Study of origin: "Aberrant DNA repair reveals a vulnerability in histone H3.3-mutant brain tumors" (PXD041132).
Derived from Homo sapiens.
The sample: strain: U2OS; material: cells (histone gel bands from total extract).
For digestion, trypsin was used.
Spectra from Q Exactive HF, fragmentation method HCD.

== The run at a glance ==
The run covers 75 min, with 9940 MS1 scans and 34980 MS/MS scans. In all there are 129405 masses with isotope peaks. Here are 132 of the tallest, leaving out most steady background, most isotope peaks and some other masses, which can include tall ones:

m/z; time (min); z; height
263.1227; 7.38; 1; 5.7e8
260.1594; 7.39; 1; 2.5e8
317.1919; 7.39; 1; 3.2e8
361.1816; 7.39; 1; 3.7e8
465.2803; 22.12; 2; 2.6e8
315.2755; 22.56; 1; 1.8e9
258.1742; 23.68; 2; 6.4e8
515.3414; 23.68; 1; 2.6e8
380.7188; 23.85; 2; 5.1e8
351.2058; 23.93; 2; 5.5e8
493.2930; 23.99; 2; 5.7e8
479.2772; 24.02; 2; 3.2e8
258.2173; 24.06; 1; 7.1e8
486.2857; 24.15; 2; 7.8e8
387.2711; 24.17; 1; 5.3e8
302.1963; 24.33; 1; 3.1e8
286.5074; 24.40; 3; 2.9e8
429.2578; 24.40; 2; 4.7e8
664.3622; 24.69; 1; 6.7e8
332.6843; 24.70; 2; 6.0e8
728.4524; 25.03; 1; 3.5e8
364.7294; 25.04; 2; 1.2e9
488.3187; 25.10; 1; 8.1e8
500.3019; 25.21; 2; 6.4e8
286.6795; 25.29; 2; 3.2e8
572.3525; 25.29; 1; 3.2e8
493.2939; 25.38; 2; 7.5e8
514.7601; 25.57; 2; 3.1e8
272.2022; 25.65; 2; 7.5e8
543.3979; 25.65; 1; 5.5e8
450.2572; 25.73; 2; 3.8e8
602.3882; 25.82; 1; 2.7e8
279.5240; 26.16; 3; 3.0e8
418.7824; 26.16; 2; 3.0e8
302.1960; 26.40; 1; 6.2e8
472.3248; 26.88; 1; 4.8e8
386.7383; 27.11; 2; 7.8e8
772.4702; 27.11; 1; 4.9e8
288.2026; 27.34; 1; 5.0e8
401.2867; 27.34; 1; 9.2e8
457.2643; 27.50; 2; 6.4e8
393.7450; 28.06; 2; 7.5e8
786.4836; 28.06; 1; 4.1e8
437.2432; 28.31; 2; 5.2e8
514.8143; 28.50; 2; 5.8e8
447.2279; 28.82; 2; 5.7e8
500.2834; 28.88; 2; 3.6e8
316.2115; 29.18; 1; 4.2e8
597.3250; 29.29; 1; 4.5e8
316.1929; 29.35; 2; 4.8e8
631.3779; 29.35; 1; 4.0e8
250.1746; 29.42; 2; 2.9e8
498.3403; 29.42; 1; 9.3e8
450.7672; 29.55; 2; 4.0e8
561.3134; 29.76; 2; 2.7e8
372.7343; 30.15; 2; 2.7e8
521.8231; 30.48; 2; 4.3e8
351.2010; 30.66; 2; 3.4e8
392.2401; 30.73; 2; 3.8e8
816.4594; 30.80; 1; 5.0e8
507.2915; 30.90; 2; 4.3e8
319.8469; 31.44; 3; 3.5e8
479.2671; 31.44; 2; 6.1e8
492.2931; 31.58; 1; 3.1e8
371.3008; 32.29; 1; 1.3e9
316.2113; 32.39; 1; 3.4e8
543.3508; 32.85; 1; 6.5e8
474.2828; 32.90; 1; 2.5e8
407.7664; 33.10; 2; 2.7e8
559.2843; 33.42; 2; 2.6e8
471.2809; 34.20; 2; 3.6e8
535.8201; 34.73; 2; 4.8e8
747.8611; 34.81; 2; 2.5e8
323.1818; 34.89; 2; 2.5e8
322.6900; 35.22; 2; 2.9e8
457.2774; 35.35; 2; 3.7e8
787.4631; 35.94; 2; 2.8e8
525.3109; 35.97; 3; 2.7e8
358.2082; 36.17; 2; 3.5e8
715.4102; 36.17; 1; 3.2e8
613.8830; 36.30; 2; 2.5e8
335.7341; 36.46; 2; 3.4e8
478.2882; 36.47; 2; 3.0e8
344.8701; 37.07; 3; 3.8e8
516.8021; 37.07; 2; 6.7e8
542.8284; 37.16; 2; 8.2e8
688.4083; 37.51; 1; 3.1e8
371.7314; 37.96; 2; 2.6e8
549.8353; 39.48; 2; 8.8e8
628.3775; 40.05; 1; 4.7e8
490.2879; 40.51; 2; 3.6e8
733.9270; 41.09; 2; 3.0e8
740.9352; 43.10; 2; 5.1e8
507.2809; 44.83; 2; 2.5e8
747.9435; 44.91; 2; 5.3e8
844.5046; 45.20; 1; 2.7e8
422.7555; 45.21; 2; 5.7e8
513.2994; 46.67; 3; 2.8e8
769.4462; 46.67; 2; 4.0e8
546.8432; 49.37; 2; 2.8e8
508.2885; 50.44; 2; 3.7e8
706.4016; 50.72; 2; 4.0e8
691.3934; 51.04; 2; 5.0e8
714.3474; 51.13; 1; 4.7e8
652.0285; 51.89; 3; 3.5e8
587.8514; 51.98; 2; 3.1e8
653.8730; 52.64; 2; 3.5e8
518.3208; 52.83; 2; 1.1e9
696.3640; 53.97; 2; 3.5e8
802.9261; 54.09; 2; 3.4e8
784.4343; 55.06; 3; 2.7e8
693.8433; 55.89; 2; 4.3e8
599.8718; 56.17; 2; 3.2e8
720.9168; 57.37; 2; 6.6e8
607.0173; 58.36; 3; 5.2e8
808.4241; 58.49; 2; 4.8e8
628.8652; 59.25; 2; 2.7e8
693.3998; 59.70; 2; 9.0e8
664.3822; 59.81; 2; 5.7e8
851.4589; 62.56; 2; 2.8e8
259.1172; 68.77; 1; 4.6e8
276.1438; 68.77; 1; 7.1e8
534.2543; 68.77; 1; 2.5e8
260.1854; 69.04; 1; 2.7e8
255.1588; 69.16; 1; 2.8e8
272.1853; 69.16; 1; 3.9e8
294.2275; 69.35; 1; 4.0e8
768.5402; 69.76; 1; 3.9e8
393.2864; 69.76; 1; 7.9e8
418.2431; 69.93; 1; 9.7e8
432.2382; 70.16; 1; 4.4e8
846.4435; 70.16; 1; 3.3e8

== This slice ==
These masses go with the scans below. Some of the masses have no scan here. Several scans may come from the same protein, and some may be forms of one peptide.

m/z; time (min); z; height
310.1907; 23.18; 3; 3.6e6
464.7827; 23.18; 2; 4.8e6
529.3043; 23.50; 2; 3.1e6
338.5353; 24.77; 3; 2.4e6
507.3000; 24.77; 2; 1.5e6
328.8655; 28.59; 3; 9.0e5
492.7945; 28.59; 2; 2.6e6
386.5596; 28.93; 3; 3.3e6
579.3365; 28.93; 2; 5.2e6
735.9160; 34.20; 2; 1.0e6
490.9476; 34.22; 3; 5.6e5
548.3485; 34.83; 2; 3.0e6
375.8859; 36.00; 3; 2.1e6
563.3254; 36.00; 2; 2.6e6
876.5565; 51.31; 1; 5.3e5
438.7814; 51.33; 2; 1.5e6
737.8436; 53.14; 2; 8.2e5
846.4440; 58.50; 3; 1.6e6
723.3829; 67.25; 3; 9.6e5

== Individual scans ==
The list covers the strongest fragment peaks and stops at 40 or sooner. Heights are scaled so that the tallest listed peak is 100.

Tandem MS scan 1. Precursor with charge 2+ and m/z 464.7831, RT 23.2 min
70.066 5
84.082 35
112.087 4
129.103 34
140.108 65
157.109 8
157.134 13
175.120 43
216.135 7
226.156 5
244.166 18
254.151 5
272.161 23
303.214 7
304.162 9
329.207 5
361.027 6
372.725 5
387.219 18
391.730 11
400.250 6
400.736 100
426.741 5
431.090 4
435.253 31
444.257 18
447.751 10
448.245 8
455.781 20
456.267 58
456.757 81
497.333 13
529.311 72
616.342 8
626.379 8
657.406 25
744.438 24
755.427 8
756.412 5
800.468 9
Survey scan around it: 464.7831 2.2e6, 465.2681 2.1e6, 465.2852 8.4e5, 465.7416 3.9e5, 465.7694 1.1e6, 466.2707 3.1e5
Peptide candidates: {"K(+56.03)SKPERK": "85%"}
From: Nuclear ubiquitous casein and cyclin-dependent kinase substrate 1 (NUCKS1, Q9H1E3)
Annotation:
70.066 5 P immonium
84.082 35 K-NH3 immonium
112.087 4 R-NH3 immonium
129.103 34 y1-H2O
140.108 65 ?
157.109 8 ?
157.134 13 a1
175.120 43 ?
216.135 7 ?
226.156 5 ?
244.166 18 a2
254.151 5 b2-H2O
272.161 23 b2
303.214 7 y2
304.162 9 ?
329.207 5 y5 2+
361.027 6 ?
372.725 5 y6 2+
387.219 18 ?
391.730 11 b6 2+
400.250 6 ?
400.736 100 ?
426.741 5 ?
431.090 4 ?
435.253 31 ?
444.257 18 ?
447.751 10 ?
448.245 8 ?
455.781 20 parent-H2O 2+
456.267 58 parent-NH3 2+
456.757 81 ?
497.333 13 ?
529.311 72 y4
616.342 8 ?
626.379 8 ?
657.406 25 y5
744.438 24 y6
755.427 8 ?
756.412 5 ?
800.468 9 ?

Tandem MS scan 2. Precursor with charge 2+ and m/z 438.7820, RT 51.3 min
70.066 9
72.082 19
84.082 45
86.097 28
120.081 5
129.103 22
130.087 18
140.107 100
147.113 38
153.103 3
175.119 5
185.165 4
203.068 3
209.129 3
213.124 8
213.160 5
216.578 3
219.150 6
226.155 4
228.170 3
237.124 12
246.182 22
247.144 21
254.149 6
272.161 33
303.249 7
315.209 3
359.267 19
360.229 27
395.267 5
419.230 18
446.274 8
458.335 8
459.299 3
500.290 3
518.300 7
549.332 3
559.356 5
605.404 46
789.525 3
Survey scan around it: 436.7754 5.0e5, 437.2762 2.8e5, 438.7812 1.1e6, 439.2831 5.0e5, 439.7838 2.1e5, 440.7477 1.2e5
Peptide candidates: {"SK(+56.03)FVLVK": "90%"}
From: Endoplasmic reticulum resident protein 29 (ERP29, P30040)
Annotation:
70.066 9 ?
72.082 19 V immonium
84.082 45 K-NH3 immonium
86.097 28 L/I immonium
120.081 5 F immonium
129.103 22 y1-H2O
130.087 18 y1-NH3
140.107 100 ?
147.113 38 y1
153.103 3 ?
175.119 5 ?
185.165 4 internal VL-CO
203.068 3 ?
209.129 3 ?
213.124 8 ?
213.160 5 internal VL
216.578 3 ?
219.150 6 internal FV-CO
226.155 4 ?
228.170 3 y2-H2O
237.124 12 ?
246.182 22 y2
247.144 21 internal FV
254.149 6 b2-H2O
272.161 33 b2
303.249 7 ?
315.209 3 ?
359.267 19 y3
360.229 27 internal FVL
395.267 5 y6 2+
419.230 18 b3
446.274 8 ?
458.335 8 y4
459.299 3 internal FVLV
500.290 3 b4-H2O
518.300 7 b4
549.332 3 ?
559.356 5 ?
605.404 46 y5
789.525 3 y6

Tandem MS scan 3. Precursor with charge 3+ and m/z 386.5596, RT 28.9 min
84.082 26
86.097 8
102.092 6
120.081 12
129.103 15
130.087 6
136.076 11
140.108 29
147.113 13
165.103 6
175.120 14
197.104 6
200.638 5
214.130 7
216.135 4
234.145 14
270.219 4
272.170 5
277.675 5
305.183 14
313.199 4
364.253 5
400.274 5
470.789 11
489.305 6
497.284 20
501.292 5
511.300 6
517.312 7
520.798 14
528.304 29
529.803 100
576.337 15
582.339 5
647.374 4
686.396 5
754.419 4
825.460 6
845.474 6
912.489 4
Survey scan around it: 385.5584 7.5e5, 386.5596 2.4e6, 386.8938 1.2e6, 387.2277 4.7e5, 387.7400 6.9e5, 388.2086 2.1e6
Peptide candidates: {"VGRPTASK(+56.03)ASK": "90%"}
From: Nuclear ubiquitous casein and cyclin-dependent kinase substrate 1 (NUCKS1, Q9H1E3)
Annotation:
84.082 26 K-NH3 immonium
86.097 8 ?
102.092 6 ?
120.081 12 ?
129.103 15 a2
130.087 6 y1-NH3
136.076 11 ?
140.108 29 ?
147.113 13 y1
165.103 6 ?
175.120 14 ?
197.104 6 ?
200.638 5 ?
214.130 7 internal GR
216.135 4 y2-H2O
234.145 14 y2
270.219 4 ?
272.170 5 ?
277.675 5 ?
305.183 14 y3
313.199 4 b3
364.253 5 ?
400.274 5 ?
470.789 11 ?
489.305 6 y4
497.284 20 b10-H2O 2+
501.292 5 y9 2+
511.300 6 b5
517.312 7 ?
520.798 14 y10-H2O 2+
528.304 29 ?
529.803 100 y10 2+
576.337 15 y5
582.339 5 b6
647.374 4 y6
686.396 5 ?
754.419 4 ?
825.460 6 ?
845.474 6 y8
912.489 4 ?

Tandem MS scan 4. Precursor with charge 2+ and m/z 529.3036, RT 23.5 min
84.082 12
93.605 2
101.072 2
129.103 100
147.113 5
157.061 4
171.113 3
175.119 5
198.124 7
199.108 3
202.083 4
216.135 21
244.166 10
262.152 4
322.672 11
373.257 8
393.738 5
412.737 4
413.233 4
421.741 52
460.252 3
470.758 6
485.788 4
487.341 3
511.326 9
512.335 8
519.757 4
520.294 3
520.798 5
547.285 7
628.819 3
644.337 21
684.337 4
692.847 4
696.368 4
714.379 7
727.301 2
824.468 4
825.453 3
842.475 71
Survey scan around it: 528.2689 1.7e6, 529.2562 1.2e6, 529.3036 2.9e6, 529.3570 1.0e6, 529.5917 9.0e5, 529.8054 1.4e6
Peptide candidates: {"SKPERK(+56.03)EK": "40%"}
From: Nuclear ubiquitous casein and cyclin-dependent kinase substrate 1 (NUCKS1, Q9H1E3), if the peptide is right
Annotation:
84.082 12 K-NH3 immonium
93.605 2 ?
101.072 2 ?
129.103 100 y1-H2O
147.113 5 y1
157.061 4 ?
171.113 3 ?
175.119 5 ?
198.124 7 b2-H2O
199.108 3 b2-NH3
202.083 4 ?
216.135 21 b2
244.166 10 ?
262.152 4 ?
322.672 11 ?
373.257 8 ?
393.738 5 ?
412.737 4 y6-H2O 2+
413.233 4 ?
421.741 52 y6 2+
460.252 3 ?
470.758 6 ?
485.788 4 y7 2+
487.341 3 ?
511.326 9 ?
512.335 8 ?
519.757 4 ?
520.294 3 parent-H2O 2+
520.798 5 ?
547.285 7 ?
628.819 3 ?
644.337 21 ?
684.337 4 ?
692.847 4 ?
696.368 4 internal PERK(+56.03)E
714.379 7 ?
727.301 2 ?
824.468 4 y6-H2O
825.453 3 y6-NH3
842.475 71 y6

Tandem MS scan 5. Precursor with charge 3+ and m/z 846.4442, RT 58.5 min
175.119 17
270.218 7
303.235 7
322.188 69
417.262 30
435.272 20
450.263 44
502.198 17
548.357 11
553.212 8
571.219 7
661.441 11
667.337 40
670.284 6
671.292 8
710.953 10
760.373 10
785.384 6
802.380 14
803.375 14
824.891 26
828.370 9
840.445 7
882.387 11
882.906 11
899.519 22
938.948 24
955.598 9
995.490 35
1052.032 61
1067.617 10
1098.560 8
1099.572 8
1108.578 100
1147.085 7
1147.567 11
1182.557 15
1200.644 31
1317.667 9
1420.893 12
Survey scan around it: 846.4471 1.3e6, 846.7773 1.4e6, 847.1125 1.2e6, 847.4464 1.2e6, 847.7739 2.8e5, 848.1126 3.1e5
Peptide candidates: {"HK(+56.03)IIILDEADSMTDGAQQALRR": "90%"}
From: Replication factor C subunit 2 (RFC2, P35250)
Annotation:
175.119 17 y1
270.218 7 ?
303.235 7 ?
322.188 69 b2
417.262 30 b3-H2O
435.272 20 b3
450.263 44 y8 2+
502.198 17 ?
548.357 11 b4
553.212 8 ?
571.219 7 ?
661.441 11 b5
667.337 40 y12 2+
670.284 6 ?
671.292 8 ?
710.953 10 ?
760.373 10 y14 2+
785.384 6 ?
802.380 14 ?
803.375 14 ?
824.891 26 y15 2+
828.370 9 ?
840.445 7 parent-H2O 3+
882.387 11 ?
882.906 11 ?
899.519 22 y8
938.948 24 y17 2+
955.598 9 ?
995.490 35 y18 2+
1052.032 61 y19 2+
1067.617 10 ?
1098.560 8 y10-NH3
1099.572 8 y20-H2O 2+
1108.578 100 y20 2+
1147.085 7 ?
1147.567 11 ?
1182.557 15 ?
1200.644 31 y21 2+
1317.667 9 ?
1420.893 12 ?

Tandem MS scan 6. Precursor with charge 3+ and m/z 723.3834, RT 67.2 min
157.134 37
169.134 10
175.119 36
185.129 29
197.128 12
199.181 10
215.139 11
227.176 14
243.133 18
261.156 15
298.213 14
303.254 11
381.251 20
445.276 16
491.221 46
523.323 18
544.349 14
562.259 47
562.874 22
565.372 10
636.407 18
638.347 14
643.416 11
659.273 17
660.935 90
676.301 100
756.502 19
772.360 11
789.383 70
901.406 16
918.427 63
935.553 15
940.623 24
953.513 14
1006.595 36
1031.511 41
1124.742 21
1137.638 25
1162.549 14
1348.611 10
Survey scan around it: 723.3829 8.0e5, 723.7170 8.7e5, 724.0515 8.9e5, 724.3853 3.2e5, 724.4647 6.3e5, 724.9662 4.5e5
Peptide candidates: {"ALLGPALK(+56.03)DAMLELNASNDR": "90%"}
From: Replication factor C subunit 2 (RFC2, P35250)
Annotation:
157.134 37 a2
169.134 10 ?
175.119 36 y1
185.129 29 b2
197.128 12 ?
199.181 10 internal LL-CO
215.139 11 internal LE-CO
227.176 14 internal LL
243.133 18 internal LE
261.156 15 ?
298.213 14 b3
303.254 11 ?
381.251 20 internal LLGP
445.276 16 ?
491.221 46 y4
523.323 18 b6
544.349 14 ?
562.259 47 y5
562.874 22 ?
565.372 10 ?
636.407 18 b7
638.347 14 ?
643.416 11 ?
659.273 17 y6-NH3
660.935 90 ?
676.301 100 y6
756.502 19 ?
772.360 11 y7-NH3
789.383 70 y7
901.406 16 y8-NH3
918.427 63 y8
935.553 15 b9
940.623 24 ?
953.513 14 ?
1006.595 36 b10
1031.511 41 y9
1124.742 21 ?
1137.638 25 b11
1162.549 14 y10
1348.611 10 y12

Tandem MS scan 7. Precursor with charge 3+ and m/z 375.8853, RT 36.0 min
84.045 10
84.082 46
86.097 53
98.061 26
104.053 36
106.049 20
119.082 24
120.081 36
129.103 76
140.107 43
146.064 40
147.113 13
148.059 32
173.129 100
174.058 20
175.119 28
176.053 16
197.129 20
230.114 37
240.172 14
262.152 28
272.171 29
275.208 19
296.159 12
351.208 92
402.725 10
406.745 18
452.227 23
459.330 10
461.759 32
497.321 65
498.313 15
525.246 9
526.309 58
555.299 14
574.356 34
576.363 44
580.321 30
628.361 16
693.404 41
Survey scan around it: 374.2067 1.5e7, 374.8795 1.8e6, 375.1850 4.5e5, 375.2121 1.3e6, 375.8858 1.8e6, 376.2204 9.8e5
Peptide candidates: {"EK(+56.03)K(+56.03)MPKPR": "90%"}
From: Nuclear ubiquitous casein and cyclin-dependent kinase substrate 1 (NUCKS1, Q9H1E3)
Annotation:
84.045 10 E-H2O immonium
84.082 46 K-NH3 immonium
86.097 53 ?
98.061 26 ?
104.053 36 M immonium
106.049 20 ?
119.082 24 ?
120.081 36 ?
129.103 76 ?
140.107 43 ?
146.064 40 ?
147.113 13 ?
148.059 32 ?
173.129 100 ?
174.058 20 ?
175.119 28 y1
176.053 16 ?
197.129 20 ?
230.114 37 ?
240.172 14 ?
262.152 28 ?
272.171 29 y2
275.208 19 ?
296.159 12 b2-H2O
351.208 92 ?
402.725 10 ?
406.745 18 y6 2+
452.227 23 ?
459.330 10 ?
461.759 32 ?
497.321 65 y4
498.313 15 ?
525.246 9 ?
526.309 58 ?
555.299 14 ?
574.356 34 ?
576.363 44 ?
580.321 30 ?
628.361 16 y5
693.404 41 ?

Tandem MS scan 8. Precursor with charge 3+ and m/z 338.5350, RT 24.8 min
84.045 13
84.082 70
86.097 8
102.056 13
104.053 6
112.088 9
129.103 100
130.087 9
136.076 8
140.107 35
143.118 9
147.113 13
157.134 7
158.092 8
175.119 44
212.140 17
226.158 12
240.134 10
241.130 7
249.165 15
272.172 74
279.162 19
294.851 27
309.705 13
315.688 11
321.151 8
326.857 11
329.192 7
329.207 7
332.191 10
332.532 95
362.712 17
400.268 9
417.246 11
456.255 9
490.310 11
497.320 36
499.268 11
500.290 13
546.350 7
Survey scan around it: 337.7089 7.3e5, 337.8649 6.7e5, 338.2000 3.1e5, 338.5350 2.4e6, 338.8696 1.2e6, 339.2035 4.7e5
Relative to scan 7, this peptide measures about 112.05 Da lighter. The peaks in common include that scan's y1, y2 and y4.
Peptide candidates: {"EKKMPKPR": "98%"}
From: Nuclear ubiquitous casein and cyclin-dependent kinase substrate 1 (NUCKS1, Q9H1E3)
Annotation:
84.045 13 E-H2O immonium
84.082 70 K-NH3 immonium
86.097 8 ?
102.056 13 a1
104.053 6 M immonium
112.088 9 R-NH3 immonium
129.103 100 ?
130.087 9 ?
136.076 8 ?
140.107 35 ?
143.118 9 ?
147.113 13 ?
157.134 7 ?
158.092 8 y1-NH3
175.119 44 y1
212.140 17 ?
226.158 12 ?
240.134 10 b2-H2O
241.130 7 ?
249.165 15 y4 2+
272.172 74 y2
279.162 19 ?
294.851 27 ?
309.705 13 ?
315.688 11 ?
321.151 8 ?
326.857 11 ?
329.192 7 ?
329.207 7 ?
332.191 10 ?
332.532 95 parent-H2O 3+
362.712 17 b6-H2O 2+
400.268 9 y3
417.246 11 ?
456.255 9 ?
490.310 11 ?
497.320 36 y4
499.268 11 b4-H2O
500.290 13 ?
546.350 7 ?

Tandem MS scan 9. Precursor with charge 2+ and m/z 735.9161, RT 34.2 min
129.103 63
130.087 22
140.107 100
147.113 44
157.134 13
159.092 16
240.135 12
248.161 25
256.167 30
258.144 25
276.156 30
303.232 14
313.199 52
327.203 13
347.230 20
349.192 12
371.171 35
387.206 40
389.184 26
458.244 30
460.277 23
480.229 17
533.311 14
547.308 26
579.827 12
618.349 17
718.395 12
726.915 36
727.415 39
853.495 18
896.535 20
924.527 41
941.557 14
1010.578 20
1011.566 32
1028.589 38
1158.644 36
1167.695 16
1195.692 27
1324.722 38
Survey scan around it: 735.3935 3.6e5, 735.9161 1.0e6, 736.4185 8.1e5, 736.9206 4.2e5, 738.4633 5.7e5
Compared with scan 3, the neutral mass is about 313.16 Da heavier. Shared peaks include that scan's b3 and y1. Moved by the same mass: scan 3's y2 to 547.308 (y4 here), y3 to 618.349 (y5 here), y8 to 1158.644 (y10 here).
Peptide candidates: {"VGRPTASK(+56.03)ASK(+56.03)EK": "90%"}
From: Nuclear ubiquitous casein and cyclin-dependent kinase substrate 1 (NUCKS1, Q9H1E3)
Annotation:
129.103 63 a2
130.087 22 y1-NH3
140.107 100 ?
147.113 44 y1
157.134 13 ?
159.092 16 ?
240.135 12 ?
248.161 25 ?
256.167 30 internal K(+56.03)A
258.144 25 y2-H2O
276.156 30 y2
303.232 14 ?
313.199 52 b3
327.203 13 ?
347.230 20 ?
349.192 12 ?
371.171 35 ?
387.206 40 ?
389.184 26 ?
458.244 30 ?
460.277 23 y3
480.229 17 ?
533.311 14 ?
547.308 26 y4
579.827 12 y10 2+
618.349 17 y5
718.395 12 ?
726.915 36 parent-H2O 2+
727.415 39 parent-NH3 2+
853.495 18 b8
896.535 20 a9
924.527 41 b9
941.557 14 ?
1010.578 20 ?
1011.566 32 b10
1028.589 38 ?
1158.644 36 y10
1167.695 16 a11
1195.692 27 b11
1324.722 38 b12

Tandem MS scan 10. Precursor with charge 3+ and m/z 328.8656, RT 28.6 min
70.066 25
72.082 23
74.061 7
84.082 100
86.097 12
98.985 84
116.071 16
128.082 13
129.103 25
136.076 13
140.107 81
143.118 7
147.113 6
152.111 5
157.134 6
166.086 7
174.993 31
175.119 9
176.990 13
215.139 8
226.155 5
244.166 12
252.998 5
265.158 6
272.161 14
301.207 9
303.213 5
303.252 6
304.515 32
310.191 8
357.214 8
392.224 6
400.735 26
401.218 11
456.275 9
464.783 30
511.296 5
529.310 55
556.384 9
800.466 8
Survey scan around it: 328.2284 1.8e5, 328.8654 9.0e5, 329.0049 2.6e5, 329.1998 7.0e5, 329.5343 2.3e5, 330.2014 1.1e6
Against scan 1, the neutral mass is about 56.02 Da heavier. Shared peaks include that scan's b2, y2 and y4. Moved by the same mass, divided by the ion's charge: scan 1's y5 2+ to 357.214, y6 to 800.466, y6 2+ to 400.735.
Peptide candidates: {"K(+56.03)SK(+56.03)PERK": "85%"}
From: Nuclear ubiquitous casein and cyclin-dependent kinase substrate 1 (NUCKS1, Q9H1E3)
Annotation:
70.066 25 P immonium
72.082 23 ?
74.061 7 y1 2+
84.082 100 K-NH3 immonium
86.097 12 ?
98.985 84 ?
116.071 16 ?
128.082 13 ?
129.103 25 y1-H2O
136.076 13 ?
140.107 81 ?
143.118 7 ?
147.113 6 y1
152.111 5 y2 2+
157.134 6 a1
166.086 7 ?
174.993 31 ?
175.119 9 ?
176.990 13 ?
215.139 8 ?
226.155 5 ?
244.166 12 a2
252.998 5 ?
265.158 6 y4 2+
272.161 14 b2
301.207 9 ?
303.213 5 y2
303.252 6 ?
304.515 32 ?
310.191 8 ?
357.214 8 y5 2+
392.224 6 y6-NH3 2+
400.735 26 y6 2+
401.218 11 ?
456.275 9 b3
464.783 30 ?
511.296 5 y4-H2O
529.310 55 y4
556.384 9 ?
800.466 8 y6

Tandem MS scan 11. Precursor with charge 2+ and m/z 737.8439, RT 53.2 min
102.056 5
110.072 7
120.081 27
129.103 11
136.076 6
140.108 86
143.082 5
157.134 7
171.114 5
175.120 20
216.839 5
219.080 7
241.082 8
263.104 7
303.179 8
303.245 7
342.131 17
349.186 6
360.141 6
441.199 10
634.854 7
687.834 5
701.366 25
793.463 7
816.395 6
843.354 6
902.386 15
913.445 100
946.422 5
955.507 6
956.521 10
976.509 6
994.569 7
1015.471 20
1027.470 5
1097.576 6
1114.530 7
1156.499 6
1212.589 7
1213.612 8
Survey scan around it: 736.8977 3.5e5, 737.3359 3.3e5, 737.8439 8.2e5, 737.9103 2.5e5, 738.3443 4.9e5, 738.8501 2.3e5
Peptide candidates: {"FDDK(+56.03)PDYSYLR": "90%"}
From: Casein kinase I isoform delta (CSNK1D, P48730) (or a close relative)
Annotation:
102.056 5 ?
110.072 7 ?
120.081 27 F immonium
129.103 11 ?
136.076 6 Y immonium
140.108 86 ?
143.082 5 ?
157.134 7 ?
171.114 5 ?
175.120 20 y1
216.839 5 ?
219.080 7 ?
241.082 8 ?
263.104 7 b2
303.179 8 ?
303.245 7 ?
342.131 17 ?
349.186 6 ?
360.141 6 ?
441.199 10 ?
634.854 7 ?
687.834 5 ?
701.366 25 y5
793.463 7 ?
816.395 6 y6
843.354 6 ?
902.386 15 ?
913.445 100 y7
946.422 5 ?
955.507 6 ?
956.521 10 ?
976.509 6 ?
994.569 7 ?
1015.471 20 ?
1027.470 5 ?
1097.576 6 y8
1114.530 7 ?
1156.499 6 ?
1212.589 7 y9
1213.612 8 ?

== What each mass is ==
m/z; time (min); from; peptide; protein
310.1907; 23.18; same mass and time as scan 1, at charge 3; K(+56.03)SKPERK; NUCKS1
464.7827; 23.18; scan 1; K(+56.03)SKPERK; NUCKS1
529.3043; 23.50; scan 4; SKPERK(+56.03)EK (only a guess); NUCKS1, if the peptide is right
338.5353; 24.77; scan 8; EKKMPKPR; NUCKS1
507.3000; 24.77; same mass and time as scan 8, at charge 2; EKKMPKPR; NUCKS1
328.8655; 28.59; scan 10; K(+56.03)SK(+56.03)PERK; NUCKS1
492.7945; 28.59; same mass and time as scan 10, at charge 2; K(+56.03)SK(+56.03)PERK; NUCKS1
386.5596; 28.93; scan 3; VGRPTASK(+56.03)ASK; NUCKS1
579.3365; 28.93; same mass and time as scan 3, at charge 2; VGRPTASK(+56.03)ASK; NUCKS1
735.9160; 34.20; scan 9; VGRPTASK(+56.03)ASK(+56.03)EK; NUCKS1
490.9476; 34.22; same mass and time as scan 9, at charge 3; VGRPTASK(+56.03)ASK(+56.03)EK; NUCKS1
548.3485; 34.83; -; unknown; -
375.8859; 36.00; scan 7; EK(+56.03)K(+56.03)MPKPR; NUCKS1
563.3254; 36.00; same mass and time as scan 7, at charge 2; EK(+56.03)K(+56.03)MPKPR; NUCKS1
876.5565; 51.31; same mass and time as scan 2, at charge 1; SK(+56.03)FVLVK; ERP29
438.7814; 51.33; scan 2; SK(+56.03)FVLVK; ERP29
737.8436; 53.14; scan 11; FDDK(+56.03)PDYSYLR; CSNK1D (or a close relative)
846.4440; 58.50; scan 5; HK(+56.03)IIILDEADSMTDGAQQALRR; RFC2
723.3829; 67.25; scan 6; ALLGPALK(+56.03)DAMLELNASNDR; RFC2

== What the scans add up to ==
- Scans 1, 3, 7, 8, 9 and 10: 4 peptides of Nuclear ubiquitous casein and cyclin-dependent kinase substrate 1 (NUCKS1, Q9H1E3). These scans cover residues 159-173 and 189-201 of its 243 residues. Scan 4 may belong here too.
- Scans 5 and 6: 2 peptides of Replication factor C subunit 2 (RFC2, P35250). These scans cover residues 92-111 and 135-156 of its 354 residues.